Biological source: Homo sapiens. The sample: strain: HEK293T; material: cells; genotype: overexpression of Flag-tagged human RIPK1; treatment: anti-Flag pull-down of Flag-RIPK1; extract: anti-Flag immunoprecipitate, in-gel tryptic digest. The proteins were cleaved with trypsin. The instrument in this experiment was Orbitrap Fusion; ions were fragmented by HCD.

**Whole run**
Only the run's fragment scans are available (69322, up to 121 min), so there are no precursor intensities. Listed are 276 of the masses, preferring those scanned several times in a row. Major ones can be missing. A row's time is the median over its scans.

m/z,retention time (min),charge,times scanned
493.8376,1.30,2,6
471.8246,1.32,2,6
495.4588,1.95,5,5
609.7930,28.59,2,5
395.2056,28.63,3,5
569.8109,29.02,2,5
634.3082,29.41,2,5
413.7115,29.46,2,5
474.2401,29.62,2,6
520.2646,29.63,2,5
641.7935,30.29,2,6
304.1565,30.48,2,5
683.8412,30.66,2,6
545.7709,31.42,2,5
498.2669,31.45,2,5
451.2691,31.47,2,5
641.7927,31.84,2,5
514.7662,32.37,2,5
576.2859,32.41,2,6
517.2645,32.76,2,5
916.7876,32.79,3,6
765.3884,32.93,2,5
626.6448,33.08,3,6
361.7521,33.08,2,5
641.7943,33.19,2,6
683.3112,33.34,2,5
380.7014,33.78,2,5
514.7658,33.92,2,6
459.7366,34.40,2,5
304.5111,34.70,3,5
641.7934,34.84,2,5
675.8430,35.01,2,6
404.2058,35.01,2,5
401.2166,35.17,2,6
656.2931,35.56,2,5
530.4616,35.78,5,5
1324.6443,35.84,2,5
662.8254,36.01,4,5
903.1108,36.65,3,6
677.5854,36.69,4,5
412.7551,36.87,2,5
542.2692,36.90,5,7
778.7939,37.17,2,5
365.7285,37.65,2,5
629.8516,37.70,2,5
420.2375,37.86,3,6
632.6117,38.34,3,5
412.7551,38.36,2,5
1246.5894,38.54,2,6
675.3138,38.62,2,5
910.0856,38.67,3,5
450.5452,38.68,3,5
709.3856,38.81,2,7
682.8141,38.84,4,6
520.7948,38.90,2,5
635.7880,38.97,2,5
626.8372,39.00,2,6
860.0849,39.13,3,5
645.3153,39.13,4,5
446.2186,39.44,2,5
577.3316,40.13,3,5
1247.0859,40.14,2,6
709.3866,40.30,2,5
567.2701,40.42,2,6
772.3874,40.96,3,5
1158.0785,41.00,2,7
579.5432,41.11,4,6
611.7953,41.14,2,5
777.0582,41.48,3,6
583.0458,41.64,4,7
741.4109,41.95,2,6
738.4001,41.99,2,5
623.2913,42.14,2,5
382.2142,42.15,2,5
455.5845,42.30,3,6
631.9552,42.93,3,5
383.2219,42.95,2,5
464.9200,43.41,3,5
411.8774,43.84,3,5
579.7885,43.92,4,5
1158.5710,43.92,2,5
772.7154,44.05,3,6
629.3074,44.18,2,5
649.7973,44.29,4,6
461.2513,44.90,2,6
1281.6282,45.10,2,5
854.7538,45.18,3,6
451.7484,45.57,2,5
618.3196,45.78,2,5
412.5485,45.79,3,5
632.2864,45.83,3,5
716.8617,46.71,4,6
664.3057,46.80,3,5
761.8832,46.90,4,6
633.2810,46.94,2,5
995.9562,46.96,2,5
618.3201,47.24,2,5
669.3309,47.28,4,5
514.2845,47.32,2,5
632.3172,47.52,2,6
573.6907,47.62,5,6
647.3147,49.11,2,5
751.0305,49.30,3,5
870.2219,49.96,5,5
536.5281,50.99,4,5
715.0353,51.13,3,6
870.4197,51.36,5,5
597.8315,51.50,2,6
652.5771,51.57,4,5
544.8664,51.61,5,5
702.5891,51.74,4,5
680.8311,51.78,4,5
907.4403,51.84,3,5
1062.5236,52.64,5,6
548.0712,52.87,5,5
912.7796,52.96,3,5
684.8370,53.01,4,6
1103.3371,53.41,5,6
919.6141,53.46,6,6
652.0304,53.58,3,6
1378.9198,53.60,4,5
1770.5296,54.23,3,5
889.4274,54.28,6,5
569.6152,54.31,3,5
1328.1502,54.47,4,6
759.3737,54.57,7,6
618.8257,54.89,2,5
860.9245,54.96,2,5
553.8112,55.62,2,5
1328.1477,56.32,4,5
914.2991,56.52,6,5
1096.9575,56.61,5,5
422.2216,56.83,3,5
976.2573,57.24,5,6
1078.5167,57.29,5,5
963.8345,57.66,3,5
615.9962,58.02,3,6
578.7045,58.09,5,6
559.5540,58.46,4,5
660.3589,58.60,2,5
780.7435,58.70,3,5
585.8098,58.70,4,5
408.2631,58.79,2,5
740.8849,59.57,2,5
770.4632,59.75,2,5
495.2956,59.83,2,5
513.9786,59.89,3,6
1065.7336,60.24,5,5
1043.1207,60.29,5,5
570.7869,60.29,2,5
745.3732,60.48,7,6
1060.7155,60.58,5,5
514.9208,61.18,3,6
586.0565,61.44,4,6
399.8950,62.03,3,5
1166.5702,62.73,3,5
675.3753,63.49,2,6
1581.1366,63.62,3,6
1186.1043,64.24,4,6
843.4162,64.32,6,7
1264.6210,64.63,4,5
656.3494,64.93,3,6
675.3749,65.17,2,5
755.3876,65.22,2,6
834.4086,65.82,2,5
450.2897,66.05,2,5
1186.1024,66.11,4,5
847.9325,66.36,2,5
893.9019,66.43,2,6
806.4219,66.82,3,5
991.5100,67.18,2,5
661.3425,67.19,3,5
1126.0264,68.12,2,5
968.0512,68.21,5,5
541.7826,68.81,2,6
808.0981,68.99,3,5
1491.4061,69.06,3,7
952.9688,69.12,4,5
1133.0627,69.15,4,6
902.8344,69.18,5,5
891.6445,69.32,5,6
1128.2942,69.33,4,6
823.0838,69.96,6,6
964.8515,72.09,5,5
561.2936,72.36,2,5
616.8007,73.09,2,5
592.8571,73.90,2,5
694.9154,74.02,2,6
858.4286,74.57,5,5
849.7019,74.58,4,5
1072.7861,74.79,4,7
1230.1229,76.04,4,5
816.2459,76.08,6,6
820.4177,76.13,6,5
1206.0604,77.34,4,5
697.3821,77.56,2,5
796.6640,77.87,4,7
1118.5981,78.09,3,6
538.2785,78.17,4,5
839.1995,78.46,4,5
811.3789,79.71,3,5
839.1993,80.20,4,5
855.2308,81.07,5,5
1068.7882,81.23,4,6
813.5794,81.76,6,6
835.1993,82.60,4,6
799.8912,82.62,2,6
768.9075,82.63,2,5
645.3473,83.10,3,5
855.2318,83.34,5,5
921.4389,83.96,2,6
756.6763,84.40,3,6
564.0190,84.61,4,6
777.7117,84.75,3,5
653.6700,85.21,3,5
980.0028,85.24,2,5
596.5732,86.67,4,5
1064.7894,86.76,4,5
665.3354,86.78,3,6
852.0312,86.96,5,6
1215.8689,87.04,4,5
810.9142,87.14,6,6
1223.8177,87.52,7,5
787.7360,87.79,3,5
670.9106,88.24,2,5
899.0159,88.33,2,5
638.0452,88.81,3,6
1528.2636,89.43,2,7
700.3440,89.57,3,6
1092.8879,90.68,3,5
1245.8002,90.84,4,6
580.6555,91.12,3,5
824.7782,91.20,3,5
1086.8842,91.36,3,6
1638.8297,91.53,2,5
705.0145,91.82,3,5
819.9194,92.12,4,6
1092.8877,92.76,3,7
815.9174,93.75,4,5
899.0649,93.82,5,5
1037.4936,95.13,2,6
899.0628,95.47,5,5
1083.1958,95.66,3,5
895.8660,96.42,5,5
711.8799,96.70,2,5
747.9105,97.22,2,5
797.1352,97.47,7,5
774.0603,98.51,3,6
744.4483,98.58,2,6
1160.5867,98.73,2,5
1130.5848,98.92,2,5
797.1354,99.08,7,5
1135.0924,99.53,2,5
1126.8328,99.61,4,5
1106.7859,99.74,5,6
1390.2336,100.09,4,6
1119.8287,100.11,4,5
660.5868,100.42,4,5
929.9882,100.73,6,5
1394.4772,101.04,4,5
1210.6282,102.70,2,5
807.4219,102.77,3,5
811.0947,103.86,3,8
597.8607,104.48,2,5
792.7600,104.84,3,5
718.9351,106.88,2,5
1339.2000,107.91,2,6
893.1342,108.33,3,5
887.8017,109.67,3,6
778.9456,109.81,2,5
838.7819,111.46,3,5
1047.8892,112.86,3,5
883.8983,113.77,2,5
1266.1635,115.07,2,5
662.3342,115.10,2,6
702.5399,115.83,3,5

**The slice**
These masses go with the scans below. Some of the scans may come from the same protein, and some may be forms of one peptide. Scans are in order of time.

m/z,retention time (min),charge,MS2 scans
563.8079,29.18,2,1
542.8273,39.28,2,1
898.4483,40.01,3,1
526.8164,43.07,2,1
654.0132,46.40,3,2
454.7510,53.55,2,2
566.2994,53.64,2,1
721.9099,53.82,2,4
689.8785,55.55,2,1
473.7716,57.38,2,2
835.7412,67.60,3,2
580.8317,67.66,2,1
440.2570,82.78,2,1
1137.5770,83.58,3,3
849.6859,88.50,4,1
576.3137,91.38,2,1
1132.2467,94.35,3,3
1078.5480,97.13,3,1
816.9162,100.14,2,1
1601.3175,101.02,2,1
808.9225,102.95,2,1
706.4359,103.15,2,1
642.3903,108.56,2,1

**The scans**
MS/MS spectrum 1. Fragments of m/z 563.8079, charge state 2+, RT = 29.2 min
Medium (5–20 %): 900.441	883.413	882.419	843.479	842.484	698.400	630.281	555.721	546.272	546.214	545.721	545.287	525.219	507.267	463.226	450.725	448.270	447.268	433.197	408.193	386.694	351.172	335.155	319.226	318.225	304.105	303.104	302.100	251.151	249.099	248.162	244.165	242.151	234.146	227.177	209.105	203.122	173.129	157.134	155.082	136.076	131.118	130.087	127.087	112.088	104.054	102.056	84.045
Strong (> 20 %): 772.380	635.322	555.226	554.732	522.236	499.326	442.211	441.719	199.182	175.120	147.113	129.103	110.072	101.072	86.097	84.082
Interpretation: LLQHLNC[+57.0215]TK
ID confidence: near certain
Protein: Isoform B of Caspase-10 (CASP10, Q92851-2) (or a close relative)
Peak identities: 86.097 imm. L/I | 129.103 y(1)-H2O | 199.182 a(2) | 442.211 y(7)-NH3++ | 101.072 imm. Q | 772.380 y(6) | 110.072 imm. H | 147.113 y(1) | 84.082 imm. K-NH3 | 441.719 y(7)-H2O++ | 635.322 y(5) | 522.236 y(4) | 507.267 y(8)++ | 883.413 y(7)-NH3 | 386.694 y(6)++ | 130.087 y(1)-NH3 | 84.045 imm. Q-NH3 | 900.441 y(7) | 227.177 b(2) | 248.162 y(2) | 408.193 y(3) | 450.725 y(7)++ | 242.151 internal-LQ | 251.151 internal-HL

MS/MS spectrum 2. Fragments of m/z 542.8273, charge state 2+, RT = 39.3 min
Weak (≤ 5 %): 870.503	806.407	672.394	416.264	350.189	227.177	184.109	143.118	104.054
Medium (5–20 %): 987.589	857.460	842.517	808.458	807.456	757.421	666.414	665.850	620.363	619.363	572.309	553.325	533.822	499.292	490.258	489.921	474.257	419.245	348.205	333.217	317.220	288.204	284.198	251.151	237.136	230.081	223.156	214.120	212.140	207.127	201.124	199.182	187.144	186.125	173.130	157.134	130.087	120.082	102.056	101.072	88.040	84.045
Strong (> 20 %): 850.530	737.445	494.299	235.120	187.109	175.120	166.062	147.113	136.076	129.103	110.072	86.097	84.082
Interpretation: PHLAIHLQR
ID confidence: near certain
Protein: Aspartyl aminopeptidase (DNPEP, Q9ULA0)
Peak identities: 86.097 imm. L/I | 235.120 b(2) | 110.072 imm. H | 850.530 y(7) | 737.445 y(6) | 494.299 y(8)++ | 175.120 y(1) | 251.151 internal-HL | 553.325 y(4) | 207.127 a(2) | 666.414 y(5) | 223.156 internal-HL-CO | 348.205 b(3) | 84.045 imm. Q-NH3 | 101.072 imm. Q | 419.245 b(4) | 533.822 precursor-H2O++ | 987.589 y(8) | 416.264 y(3)

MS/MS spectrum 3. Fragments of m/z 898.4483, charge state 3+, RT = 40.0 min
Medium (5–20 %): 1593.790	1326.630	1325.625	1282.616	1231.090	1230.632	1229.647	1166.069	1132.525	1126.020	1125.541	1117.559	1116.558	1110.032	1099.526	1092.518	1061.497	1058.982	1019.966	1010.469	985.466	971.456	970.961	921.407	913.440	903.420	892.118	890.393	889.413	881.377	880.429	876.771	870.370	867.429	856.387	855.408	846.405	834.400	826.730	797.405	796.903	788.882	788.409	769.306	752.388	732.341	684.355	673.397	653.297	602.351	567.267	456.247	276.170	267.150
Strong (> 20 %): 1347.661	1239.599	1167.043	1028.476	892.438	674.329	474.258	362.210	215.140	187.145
Interpretation: no confident match

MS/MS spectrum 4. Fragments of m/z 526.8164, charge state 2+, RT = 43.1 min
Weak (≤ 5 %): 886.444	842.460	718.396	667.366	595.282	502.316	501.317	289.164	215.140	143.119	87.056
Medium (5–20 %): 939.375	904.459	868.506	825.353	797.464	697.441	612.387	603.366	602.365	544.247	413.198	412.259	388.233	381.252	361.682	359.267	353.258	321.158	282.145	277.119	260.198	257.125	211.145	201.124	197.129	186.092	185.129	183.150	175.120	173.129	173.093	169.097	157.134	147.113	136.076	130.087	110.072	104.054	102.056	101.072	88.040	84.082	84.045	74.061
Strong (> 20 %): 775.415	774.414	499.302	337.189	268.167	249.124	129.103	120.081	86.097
Interpretation: ALAGQLPAVGR
ID confidence: near certain
Protein: Autophagy-related protein 13 (ATG13, O75143)
Peak identities: 86.097 imm. L/I | 268.167 internal-PAV | 499.302 y(5) | 175.120 y(1) | 157.134 a(2) | 185.129 b(2) | 381.252 internal-LPAV | 868.506 y(9) | 84.045 imm. Q-NH3 | 101.072 imm. Q | 797.464 y(8) | 257.125 internal-AGQ | 612.387 y(6)
Apparently also in the isolation window: FEGDTLVNR [z=2] - 277.119 b(2) | 289.164 y(2) | 388.233 y(3) | 501.317 y(4) | 602.365 y(5) | 774.414 y(7)

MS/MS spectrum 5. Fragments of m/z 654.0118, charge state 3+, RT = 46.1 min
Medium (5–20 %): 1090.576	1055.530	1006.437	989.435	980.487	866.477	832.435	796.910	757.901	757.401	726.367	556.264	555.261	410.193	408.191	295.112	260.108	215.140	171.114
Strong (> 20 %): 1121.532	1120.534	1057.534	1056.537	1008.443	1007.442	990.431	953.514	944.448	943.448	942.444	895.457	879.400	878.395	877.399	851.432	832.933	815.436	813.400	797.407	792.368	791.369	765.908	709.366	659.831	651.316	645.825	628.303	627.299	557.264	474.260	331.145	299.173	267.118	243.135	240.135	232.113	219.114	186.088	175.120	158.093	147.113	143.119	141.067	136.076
Interpretation: GLC[+57.0215]VIVNNHSFTSLKDR
ID confidence: near certain
Protein: Isoform B of Caspase-10 (CASP10, Q92851-2) (or a close relative)
Peak identities: 158.093 y(1)-NH3 | 765.908 y(13)++ | 815.436 y(14)++ | 709.366 y(12)++ | 143.119 a(2) | 175.120 y(1) | 895.457 y(15)++ | 331.145 b(3) | 651.316 y(11)-NH3++ | 953.514 y(8) | 659.831 y(11)++ | 171.114 b(2) | 866.477 y(7) | 1090.576 y(9) | 757.901 y(13)-NH3++ isotope | 757.401 y(13)-NH3++

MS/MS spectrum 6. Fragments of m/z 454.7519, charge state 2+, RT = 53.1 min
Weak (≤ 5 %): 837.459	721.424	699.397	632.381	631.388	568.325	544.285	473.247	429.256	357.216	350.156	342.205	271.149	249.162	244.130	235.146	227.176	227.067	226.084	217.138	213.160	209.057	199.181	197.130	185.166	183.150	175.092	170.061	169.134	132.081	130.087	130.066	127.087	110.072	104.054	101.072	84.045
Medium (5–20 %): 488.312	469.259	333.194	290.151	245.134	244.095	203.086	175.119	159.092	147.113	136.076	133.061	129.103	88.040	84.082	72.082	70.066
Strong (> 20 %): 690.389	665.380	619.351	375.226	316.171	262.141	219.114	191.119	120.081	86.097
Interpretation: AFAMIIDK
ID confidence: near certain
Protein: Poly(rC)-binding protein 1 (PCBP1, Q15365) (or a close relative)
Peak identities: 191.119 a(2) | 120.081 imm. F | 690.389 y(6) | 86.097 imm. L/I | 219.114 b(2) | 262.141 y(2) | 316.171 internal-AMI | 375.226 y(3) | 619.351 y(5) | 488.312 y(4) | 203.086 internal-AM | 129.103 y(1)-H2O | 147.113 y(1) | 84.082 imm. K-NH3 | 290.151 b(3) | 88.040 imm. D | 245.134 internal-MI | 342.205 internal-IID | 130.087 y(1)-NH3 | 837.459 y(7) | 175.092 internal-AM-CO | 199.181 internal-II-CO | 227.176 internal-II | 217.138 internal-MI-CO | 429.256 internal-AMII | 104.054 imm. M | 350.156 internal-FAM | 473.247 internal-MIID | 244.130 y(2)-H2O | 357.216 y(3)-H2O

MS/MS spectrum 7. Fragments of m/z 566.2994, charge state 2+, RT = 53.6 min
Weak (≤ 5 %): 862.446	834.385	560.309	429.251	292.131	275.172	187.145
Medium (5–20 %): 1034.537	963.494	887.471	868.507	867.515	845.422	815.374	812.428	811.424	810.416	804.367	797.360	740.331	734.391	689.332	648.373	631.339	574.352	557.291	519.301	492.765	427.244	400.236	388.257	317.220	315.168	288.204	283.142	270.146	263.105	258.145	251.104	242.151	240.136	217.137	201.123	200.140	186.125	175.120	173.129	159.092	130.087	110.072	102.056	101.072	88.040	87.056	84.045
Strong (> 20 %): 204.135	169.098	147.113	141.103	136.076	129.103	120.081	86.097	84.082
Interpretation: PATQC[+57.0215]GSLIGK
ID confidence: near certain
Protein: Poly(rC)-binding protein 1 (PCBP1, Q15365)
Peak identities: 86.097 imm. L/I | 129.103 y(1)-H2O | 84.082 imm. K-NH3 | 204.135 y(2) | 141.103 a(2) | 169.098 b(2) | 147.113 y(1) | 963.494 y(9) | 734.391 y(7) | 130.087 y(1)-NH3 | 557.291 precursor-H2O++ | 173.129 internal-SL-CO | 1034.537 y(10) | 84.045 imm. Q-NH3 | 101.072 imm. Q | 258.145 internal-GSL | 317.220 y(3) | 574.352 y(6) | 270.146 b(3) | 201.123 internal-SL | 186.125 y(2)-H2O | 797.360 b(8)-H2O | 815.374 b(8) | 845.422 y(8)-NH3 | 242.151 a(3) | 240.136 internal-GSL-H2O | 862.446 y(8)

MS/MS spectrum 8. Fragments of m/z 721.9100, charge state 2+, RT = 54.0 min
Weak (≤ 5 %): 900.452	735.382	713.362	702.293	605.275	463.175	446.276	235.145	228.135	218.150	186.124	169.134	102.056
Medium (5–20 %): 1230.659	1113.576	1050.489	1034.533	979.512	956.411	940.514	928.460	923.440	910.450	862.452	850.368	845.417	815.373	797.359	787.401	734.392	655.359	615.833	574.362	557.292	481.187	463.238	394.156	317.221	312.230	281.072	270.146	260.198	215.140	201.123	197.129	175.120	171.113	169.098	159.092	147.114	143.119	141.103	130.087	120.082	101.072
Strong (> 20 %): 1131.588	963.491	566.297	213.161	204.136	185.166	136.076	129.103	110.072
Against scan 7, this peptide measures about 311.22 Da heavier. The peaks in common include scan 7's y(1), y(2), y(3), y(6), y(7), y(8), y(9) and y(10).
Interpretation: LVVPATQC[+57.0215]GSLIGK
ID confidence: near certain
Protein: Poly(rC)-binding protein 1 (PCBP1, Q15365)
Peak identities: 213.161 b(2) | 1131.588 y(11) | 566.297 y(11)++ | 185.166 a(2) | 963.491 y(9) | 129.103 y(1)-H2O | 204.136 y(2) | 615.833 y(12)++ | 147.114 y(1) | 557.292 y(11)-H2O++ | 143.119 internal-IG-CO | 734.392 y(7) | 169.098 internal-PA | 1034.533 y(10) | 1230.659 y(12) | 312.230 b(3) | 141.103 internal-PA-CO | 862.452 y(8) | 574.362 y(6) | 130.087 y(1)-NH3 | 101.072 imm. Q | 845.417 y(8)-NH3 | 317.221 y(3) | 201.123 internal-SL | 171.113 internal-IG | 270.146 internal-PAT | 197.129 internal-VP | 1113.576 y(11)-H2O | 169.134 internal-VP-CO | 186.124 y(2)-H2O

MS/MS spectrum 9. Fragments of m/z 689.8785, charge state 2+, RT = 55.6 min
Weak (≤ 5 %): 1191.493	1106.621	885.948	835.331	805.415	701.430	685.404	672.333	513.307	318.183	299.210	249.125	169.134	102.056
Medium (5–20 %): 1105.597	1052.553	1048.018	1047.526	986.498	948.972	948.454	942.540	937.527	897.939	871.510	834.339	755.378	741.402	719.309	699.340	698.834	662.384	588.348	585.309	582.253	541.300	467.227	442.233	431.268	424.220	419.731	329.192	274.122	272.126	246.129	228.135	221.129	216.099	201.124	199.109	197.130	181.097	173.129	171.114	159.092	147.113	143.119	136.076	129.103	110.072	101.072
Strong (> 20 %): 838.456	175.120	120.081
Interpretation: GLGVDVPGVGQAPGR
ID confidence: near certain
Protein: 2-oxoglutarate and iron-dependent oxygenase JMJD4 (JMJD4, Q9H9V9)
Peak identities: 838.456 y(9) | 175.120 y(1) | 1052.553 y(11) | 171.114 b(2) | 442.233 b(5) | 101.072 imm. Q | 585.309 y(6) | 228.135 b(3) | 419.731 y(9)++ | 329.192 y(3) | 937.527 y(10) | 272.126 internal-GVD | 741.402 y(8) | 424.220 b(5)-H2O | 143.119 a(2) | 541.300 b(6) | 513.307 a(6)

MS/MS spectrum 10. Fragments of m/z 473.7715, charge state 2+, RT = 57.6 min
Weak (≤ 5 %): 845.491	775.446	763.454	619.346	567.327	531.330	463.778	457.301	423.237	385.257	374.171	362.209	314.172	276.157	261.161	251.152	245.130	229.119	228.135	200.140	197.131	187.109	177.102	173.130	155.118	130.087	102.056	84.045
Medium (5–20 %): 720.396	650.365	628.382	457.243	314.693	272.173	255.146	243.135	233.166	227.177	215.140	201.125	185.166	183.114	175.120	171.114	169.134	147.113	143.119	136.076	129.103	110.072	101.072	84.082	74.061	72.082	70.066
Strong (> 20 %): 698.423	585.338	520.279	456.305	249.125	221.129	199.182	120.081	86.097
Interpretation: TFLEALPR
ID confidence: near certain
Protein: Isoform B of Caspase-10 (CASP10, Q92851-2)
Peak identities: 86.097 imm. L/I | 221.129 a(2) | 698.423 y(6) | 585.338 y(5) | 249.125 b(2) | 120.081 imm. F | 70.066 imm. P | 74.061 a(1) | 175.120 y(1) | 255.146 y(2)-NH3 | 233.166 internal-FL-CO | 272.173 y(2) | 215.140 internal-LE-CO | 243.135 internal-LE | 385.257 y(3) | 84.045 imm. E-H2O | 102.056 imm. E | 314.172 internal-LEA | 362.209 b(3) | 261.161 internal-FL | 567.327 y(5)-H2O | 845.491 y(7)

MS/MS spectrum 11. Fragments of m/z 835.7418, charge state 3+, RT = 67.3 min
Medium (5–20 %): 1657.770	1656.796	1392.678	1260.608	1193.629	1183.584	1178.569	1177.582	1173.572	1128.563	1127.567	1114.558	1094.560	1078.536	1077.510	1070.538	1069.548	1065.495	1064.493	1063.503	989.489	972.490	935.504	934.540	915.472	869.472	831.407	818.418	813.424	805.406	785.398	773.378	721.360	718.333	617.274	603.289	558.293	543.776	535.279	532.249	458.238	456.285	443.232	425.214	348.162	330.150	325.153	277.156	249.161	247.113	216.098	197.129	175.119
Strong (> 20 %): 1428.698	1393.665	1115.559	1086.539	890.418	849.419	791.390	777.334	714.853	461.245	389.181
Interpretation: VM[+15.9949]TIPYQPMPASSPVIC[+71.0371]AGGQDR
ID confidence: very likely
Protein: Poly(rC)-binding protein 1 (PCBP1, Q15365)
Peak identities: 1428.698 y(14) | 1086.539 y(10) | 777.334 y(7) | 890.418 y(8) | 389.181 internal-PYQ | 849.419 b(7) | 714.853 y(14)++ | 461.245 b(4) | 603.289 y(6) | 443.232 b(4)-H2O | 1260.608 y(12) | 532.249 y(5) | 1173.572 y(11) | 348.162 b(3) | 1656.796 y(16) | 558.293 b(5) | 330.150 b(3)-H2O | 831.407 b(7)-H2O | 617.274 internal-PYQPM | 247.113 b(2) | 175.119 y(1) | 543.776 y(10)++ | 197.129 internal-PV | 989.489 y(9) | 1077.510 b(9) | 721.360 b(6)

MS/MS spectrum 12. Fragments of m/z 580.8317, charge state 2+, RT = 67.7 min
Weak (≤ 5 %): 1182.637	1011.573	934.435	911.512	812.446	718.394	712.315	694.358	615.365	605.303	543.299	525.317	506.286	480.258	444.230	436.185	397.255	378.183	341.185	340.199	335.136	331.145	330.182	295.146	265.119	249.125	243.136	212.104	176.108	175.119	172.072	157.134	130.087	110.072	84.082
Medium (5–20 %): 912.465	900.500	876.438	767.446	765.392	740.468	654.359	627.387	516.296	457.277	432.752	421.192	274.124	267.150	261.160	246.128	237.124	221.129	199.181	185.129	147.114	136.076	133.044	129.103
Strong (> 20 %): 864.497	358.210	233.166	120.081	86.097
Interpretation: FLC[+57.0215]IGLVPNK
ID confidence: near certain
Protein: Isoform B of Caspase-10 (CASP10, Q92851-2) (or a close relative)
Peak identities: 120.081 imm. F | 358.210 y(3) | 86.097 imm. L/I | 233.166 a(2) | 627.387 y(6) | 133.044 imm. C(cam) | 900.500 b(8) | 261.160 b(2) | 246.128 internal-LC[+57.0215]-CO | 421.192 b(3) | 740.468 y(7) | 129.103 y(1)-H2O | 274.124 internal-LC[+57.0215] | 457.277 y(4) | 147.114 y(1) | 444.230 internal-LC[+57.0215]IG | 212.104 internal-PN | 340.199 y(3)-H2O | 331.145 internal-C[+57.0215]IG | 341.185 y(3)-NH3 | 130.087 y(1)-NH3 | 84.082 imm. K-NH3
Apparently also in the isolation window: FFTYGNFPLEQHLK [z=3] - 295.146 b(2) | 397.255 y(3) | 525.317 y(4) | 654.359 y(5) | 767.446 y(6) | 864.497 y(7) | 1182.637 y(10)

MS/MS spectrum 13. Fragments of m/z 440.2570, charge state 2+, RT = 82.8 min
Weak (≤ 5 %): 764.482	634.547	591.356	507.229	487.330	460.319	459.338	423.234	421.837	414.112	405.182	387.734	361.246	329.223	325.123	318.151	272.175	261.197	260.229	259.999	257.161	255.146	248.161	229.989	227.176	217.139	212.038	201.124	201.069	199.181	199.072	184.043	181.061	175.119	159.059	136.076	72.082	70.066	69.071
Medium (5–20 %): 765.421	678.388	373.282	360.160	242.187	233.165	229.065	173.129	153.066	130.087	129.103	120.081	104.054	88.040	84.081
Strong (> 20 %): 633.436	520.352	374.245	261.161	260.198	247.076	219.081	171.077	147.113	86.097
Interpretation: DMIFLLK
ID confidence: near certain
Protein: Isoform B of Caspase-10 (CASP10, Q92851-2) (or a close relative)
Peak identities: 219.081 a(2) | 86.097 imm. L/I | 633.436 y(5) | 520.352 y(4) | 261.161 internal-IF | 260.198 y(2) | 374.245 internal-IFL | 247.076 b(2) | 147.113 y(1) | 373.282 y(3) | 129.103 y(1)-H2O | 233.165 internal-IF-CO | 104.054 imm. M | 88.040 a(1) | 130.087 y(1)-NH3 | 120.081 imm. F | 229.065 b(2)-H2O | 84.081 imm. K-NH3 | 360.160 b(3) | 242.187 y(2)-H2O | 199.181 internal-LL-CO | 227.176 internal-LL | 487.330 internal-IFLL | 507.229 b(4) | 764.482 y(6)

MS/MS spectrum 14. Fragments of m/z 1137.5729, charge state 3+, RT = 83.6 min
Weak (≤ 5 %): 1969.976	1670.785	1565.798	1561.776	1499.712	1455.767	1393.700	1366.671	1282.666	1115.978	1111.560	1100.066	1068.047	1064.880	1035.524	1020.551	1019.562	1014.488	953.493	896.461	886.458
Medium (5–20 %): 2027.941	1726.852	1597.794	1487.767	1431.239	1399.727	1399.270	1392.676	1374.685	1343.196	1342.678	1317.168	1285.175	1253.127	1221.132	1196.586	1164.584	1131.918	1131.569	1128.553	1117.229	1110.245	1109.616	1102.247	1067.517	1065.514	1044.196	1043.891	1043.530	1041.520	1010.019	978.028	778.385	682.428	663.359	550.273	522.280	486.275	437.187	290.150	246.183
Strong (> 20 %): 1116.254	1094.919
Interpretation: AFAM[+15.9949]IIDKLEEDINSSM[+15.9949]TNSTAASRPPVTLR
ID confidence: very likely
Protein: Poly(rC)-binding protein 1 (PCBP1, Q15365)
Peak identities: 1374.685 y(25)++ | 1431.239 y(26)++ | 1253.127 y(23)++ | 1317.168 y(24)++ | 1196.586 y(22)++ | 1010.019 y(19)++ | 550.273 b(5) | 1342.678 y(25)-CH4SO++ | 437.187 b(4) | 1164.584 y(22)-CH4SO++ | 1221.132 y(23)-CH4SO++ | 1285.175 y(24)-CH4SO++ | 778.385 b(7) | 1131.569 precursor-H2O+++ | 978.028 y(19)-CH4SO++ | 1487.767 y(27)++ | 290.150 b(3) | 682.428 y(6) | 1131.918 precursor-NH3+++ | 486.275 b(5)-CH4SO | 522.280 a(5) | 663.359 b(6) | 1392.676 b(12) | 953.493 y(18)++ | 1064.880 y(29)+++ | 1455.767 y(27)-CH4SO++ | 1019.562 b(9) | 896.461 y(17)++

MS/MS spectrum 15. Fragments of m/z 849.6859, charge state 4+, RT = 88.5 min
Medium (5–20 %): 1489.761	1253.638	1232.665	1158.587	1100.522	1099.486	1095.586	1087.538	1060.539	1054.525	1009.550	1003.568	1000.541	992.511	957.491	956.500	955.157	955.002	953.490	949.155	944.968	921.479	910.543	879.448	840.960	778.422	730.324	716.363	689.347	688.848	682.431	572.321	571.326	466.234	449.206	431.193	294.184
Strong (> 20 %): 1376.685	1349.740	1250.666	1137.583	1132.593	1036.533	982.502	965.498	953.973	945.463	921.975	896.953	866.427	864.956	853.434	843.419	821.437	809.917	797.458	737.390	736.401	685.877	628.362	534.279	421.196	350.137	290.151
Interpretation: AFAMIIDKLEEDINSSM[+15.9949]TN[+0.9840]STAASRPPVTLR
ID confidence: very likely
Protein: Poly(rC)-binding protein 1 (PCBP1, Q15365)
Peak identities: 628.362 y(12)++ | 953.973 y(18)++ | 736.401 y(14)++ | 1376.685 b(12) | 896.953 y(17)++ | 290.151 b(3) | 853.434 y(16)++ | 685.877 y(13)++ | 921.975 y(18)-CH4SO++ | 809.917 y(15)++ | 534.279 b(5) | 421.196 b(4) | 945.463 y(18)-NH3++ | 864.956 y(17)-CH4SO++ | 821.437 y(16)-CH4SO++ | 992.511 y(27)+++ | 1489.761 b(13) | 944.968 y(18)-H2O++ | 1003.568 b(9) | 689.347 b(12)++ isotope | 688.848 b(12)++ | 294.184 internal-PPV | 682.431 y(6)

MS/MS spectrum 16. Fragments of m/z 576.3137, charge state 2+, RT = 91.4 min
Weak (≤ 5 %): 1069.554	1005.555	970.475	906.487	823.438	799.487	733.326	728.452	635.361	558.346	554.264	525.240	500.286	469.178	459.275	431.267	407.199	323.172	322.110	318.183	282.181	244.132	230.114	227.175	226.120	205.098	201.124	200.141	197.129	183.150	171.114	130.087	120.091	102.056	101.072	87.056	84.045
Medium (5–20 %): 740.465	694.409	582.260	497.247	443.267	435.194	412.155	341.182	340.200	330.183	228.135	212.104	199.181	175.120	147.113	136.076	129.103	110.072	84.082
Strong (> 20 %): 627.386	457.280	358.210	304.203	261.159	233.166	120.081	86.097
Relative to scan 12, this peptide measures about 9.04 Da lighter. Shared peaks include that scan's b(2), y(1), y(3), y(4), y(6) and y(7). Shifted by that mass: that scan's b(3) to 412.155.
Interpretation: FLC[+47.9847]IGLVPNK
ID confidence: very likely
Protein: Isoform B of Caspase-10 (CASP10, Q92851-2) (or a close relative)
Peak identities: 358.210 y(3) | 86.097 imm. L/I | 120.081 imm. F | 627.386 y(6) | 457.280 y(4) | 233.166 a(2) | 261.159 b(2) | 129.103 y(1)-H2O | 412.155 b(3) | 212.104 internal-PN | 582.260 b(5) | 147.113 y(1) | 84.082 imm. K-NH3 | 497.247 a(4) | 340.200 y(3)-H2O | 341.182 y(3)-NH3 | 740.465 y(7) | 435.194 internal-LC[+47.9847]IG | 244.132 y(2)-NH3 | 130.087 y(1)-NH3 | 525.240 b(4) | 322.110 internal-C[+47.9847]IG | 554.264 a(5) | 87.056 imm. N | 197.129 internal-VP | 171.114 internal-IG

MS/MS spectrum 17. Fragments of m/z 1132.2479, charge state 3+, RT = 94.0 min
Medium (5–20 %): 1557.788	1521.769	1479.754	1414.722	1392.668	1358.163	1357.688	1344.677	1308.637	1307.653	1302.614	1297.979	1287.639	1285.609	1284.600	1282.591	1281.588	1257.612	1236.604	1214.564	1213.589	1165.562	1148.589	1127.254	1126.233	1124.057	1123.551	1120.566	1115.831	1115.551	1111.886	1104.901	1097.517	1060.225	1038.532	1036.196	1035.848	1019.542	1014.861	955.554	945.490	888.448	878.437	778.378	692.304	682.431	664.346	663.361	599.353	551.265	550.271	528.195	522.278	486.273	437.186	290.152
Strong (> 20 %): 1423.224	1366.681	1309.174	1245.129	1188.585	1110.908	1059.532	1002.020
Relative to scan 14, this peptide measures about 15.97 Da lighter. The peaks in common include scan 14's b(3), b(4), b(5), b(6), b(7), b(9), b(12) and y(6). Shifted by that mass, divided by the ion's charge: that scan's y(18)++ to 945.490, y(19)++ to 1002.020, y(22)++ to 1188.585, y(23)++ to 1245.129, y(24)++ to 1309.174.
Interpretation: AFAM[+15.9949]IIDKLEEDINSSMTNSTAASRPPVTLR
ID confidence: very likely
Protein: Poly(rC)-binding protein 1 (PCBP1, Q15365)
Peak identities: 1110.908 precursor-CH4SO+++ | 1366.681 y(25)++ | 1245.129 y(23)++ | 1309.174 y(24)++ | 1423.224 y(26)++ | 1188.585 y(22)++ | 1002.020 y(19)++ | 1059.532 y(20)++ | 1124.057 y(21)++ | 550.271 b(5) | 1479.754 y(27)++ | 437.186 b(4) | 1126.233 precursor-H2O+++ | 290.152 b(3) | 1357.688 y(25)-H2O++ | 522.278 a(5) | 945.490 y(18)++ | 778.378 b(7) | 1358.163 y(25)-NH3++ | 1019.542 b(9) | 486.273 b(5)-CH4SO | 682.431 y(6) | 663.361 b(6) | 1414.722 y(26)-NH3++ | 1148.589 b(10) | 1236.604 y(23)-NH3++ | 1115.551 y(21)-NH3++ | 1392.668 b(12) | 888.448 y(17)++ | 599.353 b(6)-CH4SO

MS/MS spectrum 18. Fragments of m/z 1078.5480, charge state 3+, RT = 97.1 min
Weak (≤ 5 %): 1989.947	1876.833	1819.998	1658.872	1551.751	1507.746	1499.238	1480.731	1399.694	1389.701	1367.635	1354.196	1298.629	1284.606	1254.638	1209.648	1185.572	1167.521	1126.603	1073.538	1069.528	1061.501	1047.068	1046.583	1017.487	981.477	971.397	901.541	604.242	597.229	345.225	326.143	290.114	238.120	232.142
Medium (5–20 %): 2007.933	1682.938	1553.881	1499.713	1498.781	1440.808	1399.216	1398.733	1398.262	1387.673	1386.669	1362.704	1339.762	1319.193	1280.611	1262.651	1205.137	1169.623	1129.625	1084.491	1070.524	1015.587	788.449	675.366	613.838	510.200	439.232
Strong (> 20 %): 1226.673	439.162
Interpretation: GYW[+31.9898]ASLDASTQTTHELTIPNNLIGC[+57.0215]IIGR
ID confidence: very likely
Protein: Poly(rC)-binding protein 1 (PCBP1, Q15365)
Peak identities: 1226.673 y(11) | 439.162 b(3) | 675.366 y(6) | 788.449 y(7) | 1362.704 y(25)++ | 613.838 y(11)++ | 1262.651 y(23)++ | 1440.808 y(13) | 1339.762 y(12) | 2007.933 b(18) | 1205.137 y(22)++ | 1553.881 y(14) | 1319.193 y(24)++ | 1015.587 y(9) | 1169.623 y(21)++ | 510.200 b(4) | 439.232 internal-IPNN | 1129.625 y(10) | 1682.938 y(15) | 1209.648 y(11)-NH3 | 901.541 y(8) | 1989.947 b(18)-H2O | 232.142 y(2) | 1819.998 y(16) | 290.114 internal-W[+31.9898]A | 1354.196 y(25)-NH3++ | 1389.701 y(26)-NH3++ | 597.229 b(5) | 1876.833 b(17)-H2O | 345.225 y(3)

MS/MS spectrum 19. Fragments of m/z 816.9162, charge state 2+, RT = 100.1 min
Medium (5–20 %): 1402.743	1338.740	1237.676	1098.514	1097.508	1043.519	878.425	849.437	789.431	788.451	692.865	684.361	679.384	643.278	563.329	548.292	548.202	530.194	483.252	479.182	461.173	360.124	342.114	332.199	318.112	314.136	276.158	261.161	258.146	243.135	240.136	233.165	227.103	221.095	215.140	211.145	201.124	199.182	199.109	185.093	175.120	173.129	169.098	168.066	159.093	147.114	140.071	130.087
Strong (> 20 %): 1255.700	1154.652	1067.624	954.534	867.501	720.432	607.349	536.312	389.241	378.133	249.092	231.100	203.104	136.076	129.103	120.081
Interpretation: TEM[+15.9949]TSLSFLAFLEK
ID confidence: near certain
Protein: Isoform B of Caspase-10 (CASP10, Q92851-2) (or a close relative)
Peak identities: 954.534 y(8) | 1154.652 y(10) | 1255.700 y(11) | 1067.624 y(9) | 607.349 y(5) | 867.501 y(7) | 203.104 a(2) | 536.312 y(4) | 120.081 imm. F | 249.092 internal-M[+15.9949]T | 720.432 y(6) | 231.100 b(2) | 389.241 y(3) | 378.133 b(3) | 129.103 y(1)-H2O | 276.158 y(2) | 147.114 y(1) | 258.146 y(2)-H2O | 1402.743 y(12) | 1338.740 y(12)-CH4SO | 692.865 y(12)-H2O++ | 548.202 b(5)-H2O | 221.095 internal-M[+15.9949]T-CO | 130.087 y(1)-NH3 | 243.135 internal-LE | 201.124 internal-SL | 314.136 b(3)-CH4SO | 215.140 internal-LE-CO | 1237.676 y(11)-H2O | 360.124 b(3)-H2O | 479.182 b(4) | 173.129 internal-SL-CO | 461.173 b(4)-H2O | 332.199 internal-FLA | 233.165 internal-FL-CO | 261.161 internal-FL

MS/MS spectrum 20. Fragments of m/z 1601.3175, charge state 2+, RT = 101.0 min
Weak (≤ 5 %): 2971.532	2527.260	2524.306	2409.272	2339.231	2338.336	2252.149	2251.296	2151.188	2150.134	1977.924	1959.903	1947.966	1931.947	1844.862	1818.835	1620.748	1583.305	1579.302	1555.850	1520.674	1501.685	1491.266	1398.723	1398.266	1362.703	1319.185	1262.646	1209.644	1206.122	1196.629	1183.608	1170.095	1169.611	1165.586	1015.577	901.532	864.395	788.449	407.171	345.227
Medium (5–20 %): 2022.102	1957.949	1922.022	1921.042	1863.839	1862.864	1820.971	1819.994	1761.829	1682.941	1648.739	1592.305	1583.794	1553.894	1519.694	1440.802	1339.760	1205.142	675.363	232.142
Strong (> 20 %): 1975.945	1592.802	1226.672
Compared with scan 18, this peptide measures about 32.00 Da lighter. Recurring here: that scan's y(14), y(15), y(16), y(21)++, y(22)++, y(23)++, y(24)++ and y(25)++. Moved by the same mass: scan 18's b(3) to 407.171, b(18) to 1975.945.
Interpretation: GYWASLDASTQTTHELTIPNNLIGC[+57.0215]IIGR
ID confidence: near certain
Protein: Poly(rC)-binding protein 1 (PCBP1, Q15365)
Peak identities: 1226.672 y(11) | 1975.945 b(18) | 1592.802 precursor-NH3++ | 1957.949 b(18)-H2O | 1440.802 y(13) | 1553.894 y(14) | 1682.941 y(15) | 1819.994 y(16) | 1339.760 y(12) | 675.363 y(6) | 1205.142 y(22)++ | 1592.305 precursor-H2O++ | 1761.829 b(16) | 1648.739 b(15) | 1862.864 b(17) | 2022.102 y(18) | 1921.042 y(17) | 1519.694 b(14) | 232.142 y(2) | 1844.862 b(17)-H2O | 788.449 y(7) | 1362.703 y(25)++ | 1209.644 y(11)-NH3 | 2527.260 b(23) | 2150.134 y(19) | 1947.966 a(18) | 1169.611 y(21)++ | 2524.306 y(23) | 2409.272 y(22) | 1491.266 y(27)++ | 345.227 y(3) | 1501.685 b(14)-H2O | 1262.646 y(23)++ | 1196.629 y(22)-NH3++ | 901.532 y(8) | 407.171 b(3) | 864.395 b(8) | 1015.577 y(9) | 1319.185 y(24)++ | 1620.748 a(15)

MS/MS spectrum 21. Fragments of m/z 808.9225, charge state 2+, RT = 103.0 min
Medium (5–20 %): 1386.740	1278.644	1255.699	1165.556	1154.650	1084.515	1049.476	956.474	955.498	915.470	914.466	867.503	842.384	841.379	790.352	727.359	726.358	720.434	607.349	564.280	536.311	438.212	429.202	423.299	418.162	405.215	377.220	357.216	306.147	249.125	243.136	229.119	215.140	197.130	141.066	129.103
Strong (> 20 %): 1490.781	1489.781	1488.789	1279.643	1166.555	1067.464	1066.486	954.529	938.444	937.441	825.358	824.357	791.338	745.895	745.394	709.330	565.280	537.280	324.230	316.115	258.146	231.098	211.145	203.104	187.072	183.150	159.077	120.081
Compared with scan 19, the neutral mass is about 15.99 Da lighter. Recurring here: scan 19's b(2), y(4), y(5), y(6), y(7), y(8), y(10) and y(11). Moved by the same mass: that scan's y(12) to 1386.740.
Interpretation: TEMTSLSFLAFLEK
ID confidence: near certain
Protein: Isoform B of Caspase-10 (CASP10, Q92851-2) (or a close relative)
Peak identities: 258.146 y(2)-H2O | 231.098 b(2) | 120.081 imm. F | 954.529 y(8) | 203.104 a(2) | 1255.699 y(11) | 1154.650 y(10) | 536.311 y(4) | 607.349 y(5) | 1386.740 y(12) | 129.103 y(1)-H2O | 867.503 y(7) | 720.434 y(6)

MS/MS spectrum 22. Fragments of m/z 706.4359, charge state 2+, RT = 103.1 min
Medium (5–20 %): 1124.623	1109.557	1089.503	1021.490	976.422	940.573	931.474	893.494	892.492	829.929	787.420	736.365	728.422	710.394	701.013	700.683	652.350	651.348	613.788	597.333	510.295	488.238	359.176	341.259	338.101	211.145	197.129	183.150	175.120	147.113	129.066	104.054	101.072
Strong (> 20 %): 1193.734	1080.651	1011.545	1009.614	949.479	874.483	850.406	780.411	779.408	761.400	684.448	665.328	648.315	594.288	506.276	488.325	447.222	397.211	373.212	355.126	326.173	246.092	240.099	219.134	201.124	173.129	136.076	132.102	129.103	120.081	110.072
Interpretation: KLVFPVPLDALSL
ID confidence: near certain
Protein: Isoform B of Caspase-10 (CASP10, Q92851-2) (or a close relative)
Peak identities: 120.081 imm. F | 219.134 y(2) | 684.448 b(6) | 1080.651 b(10) | 326.173 internal-PLD | 201.124 y(2)-H2O | 1009.614 b(9) | 397.211 internal-PLDA | 488.325 b(4) | 1193.734 b(11) | 132.102 y(1) | 510.295 internal-PLDAL | 341.259 b(3) | 728.422 y(7)
Apparently also in the isolation window: MNLASSFVNGFVNAAFGQDK [z=3] - 147.113 y(1) | 246.092 b(2) | 359.176 b(3) | 447.222 y(4) | 594.288 y(5) | 665.328 y(6) | 736.365 y(7) | 850.406 y(8) | 949.479 y(9)

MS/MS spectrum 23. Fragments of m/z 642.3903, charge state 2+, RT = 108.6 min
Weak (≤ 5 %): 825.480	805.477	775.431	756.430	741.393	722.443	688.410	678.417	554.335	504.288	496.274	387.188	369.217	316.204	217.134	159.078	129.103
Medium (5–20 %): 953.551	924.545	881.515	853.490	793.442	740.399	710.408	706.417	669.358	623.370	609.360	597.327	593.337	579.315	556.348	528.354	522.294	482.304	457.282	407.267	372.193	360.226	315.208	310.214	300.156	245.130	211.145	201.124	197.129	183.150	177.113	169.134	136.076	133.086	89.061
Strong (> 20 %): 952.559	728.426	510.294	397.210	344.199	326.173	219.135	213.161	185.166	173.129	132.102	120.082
Against scan 22, the neutral mass is about 128.09 Da lighter. Recurring here: that scan's y(1), y(2) and y(7). Shifted by that mass: scan 22's b(3) to 213.161 (b(2) here), b(4) to 360.226 (b(3) here), b(6) to 556.348 (b(5) here), b(9) to 881.515 (b(8) here), b(10) to 952.559 (b(9) here).
Interpretation: LVFPVPLDALSL
ID confidence: near certain
Protein: Isoform B of Caspase-10 (CASP10, Q92851-2) (or a close relative)
Peak identities: 219.135 y(2) | 213.161 b(2) | 185.166 a(2) | 397.210 internal-PLDA | 132.102 y(1) | 326.173 internal-PLD | 120.082 imm. F | 510.294 internal-PLDAL | 344.199 internal-VFP | 952.559 b(9) | 728.426 y(7) | 597.327 internal-PLDALS | 169.134 internal-PV-CO | 201.124 y(2)-H2O | 556.348 b(5) | 710.408 y(7)-H2O | 522.294 internal-PVPLD | 360.226 b(3) | 197.129 internal-PV | 245.130 internal-FP | 457.282 b(4) | 211.145 internal-PL | 881.515 b(8) | 300.156 internal-LDA | 924.545 y(9) | 528.354 a(5) | 310.214 internal-VPL | 407.267 internal-PVPL | 183.150 internal-PL-CO | 387.188 internal-DALS | 217.134 internal-FP-CO

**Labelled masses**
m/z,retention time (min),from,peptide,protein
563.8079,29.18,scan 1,LLQHLNC[+57.0215]TK,CASP10 (or a close relative)
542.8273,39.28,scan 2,PHLAIHLQR,DNPEP
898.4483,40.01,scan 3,unknown,-
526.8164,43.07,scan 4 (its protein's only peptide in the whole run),ALAGQLPAVGR,ATG13 (rests on one peptide)
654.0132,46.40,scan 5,GLC[+57.0215]VIVNNHSFTSLKDR,CASP10 (or a close relative)
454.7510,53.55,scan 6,AFAMIIDK,PCBP1 (or a close relative)
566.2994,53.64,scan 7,PATQC[+57.0215]GSLIGK,PCBP1
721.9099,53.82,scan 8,LVVPATQC[+57.0215]GSLIGK,PCBP1
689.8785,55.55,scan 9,GLGVDVPGVGQAPGR,JMJD4
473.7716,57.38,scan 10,TFLEALPR,CASP10
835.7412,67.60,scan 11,VM[+15.9949]TIPYQPMPASSPVIC[+71.0371]AGGQDR,PCBP1
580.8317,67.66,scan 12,FLC[+57.0215]IGLVPNK,CASP10 (or a close relative)
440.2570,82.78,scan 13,DMIFLLK,CASP10 (or a close relative)
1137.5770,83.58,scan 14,AFAM[+15.9949]IIDKLEEDINSSM[+15.9949]TNSTAASRPPVTLR,PCBP1
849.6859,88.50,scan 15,AFAMIIDKLEEDINSSM[+15.9949]TN[+0.9840]STAASRPPVTLR,PCBP1
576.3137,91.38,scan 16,FLC[+47.9847]IGLVPNK,CASP10 (or a close relative)
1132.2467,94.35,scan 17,AFAM[+15.9949]IIDKLEEDINSSMTNSTAASRPPVTLR,PCBP1
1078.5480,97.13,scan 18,GYW[+31.9898]ASLDASTQTTHELTIPNNLIGC[+57.0215]IIGR,PCBP1
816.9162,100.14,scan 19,TEM[+15.9949]TSLSFLAFLEK,CASP10 (or a close relative)
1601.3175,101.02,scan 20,GYWASLDASTQTTHELTIPNNLIGC[+57.0215]IIGR,PCBP1
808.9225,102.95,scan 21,TEMTSLSFLAFLEK,CASP10 (or a close relative)
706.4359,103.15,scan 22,KLVFPVPLDALSL,CASP10 (or a close relative)
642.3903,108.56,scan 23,LVFPVPLDALSL,CASP10 (or a close relative)

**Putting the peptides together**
- Scans 1, 5, 10, 12, 13, 16, 19, 21, 22 and 23: 8 peptides of Isoform B of Caspase-10 (CASP10, Q92851-2). These scans cover residues 41-50, 91-99, 133-139, 145-158, 222-229, 241-257 and 467-479 of its 479 residues. 7 of the peptides could also come from a close relative.
- Scans 6, 7, 8, 11, 14, 15, 17, 18 and 20: 6 peptides of Poly(rC)-binding protein 1 (PCBP1, Q15365). These scans cover residues 71-115, 178-200 and 269-297 of its 356 residues. 1 of the peptides could also come from a close relative.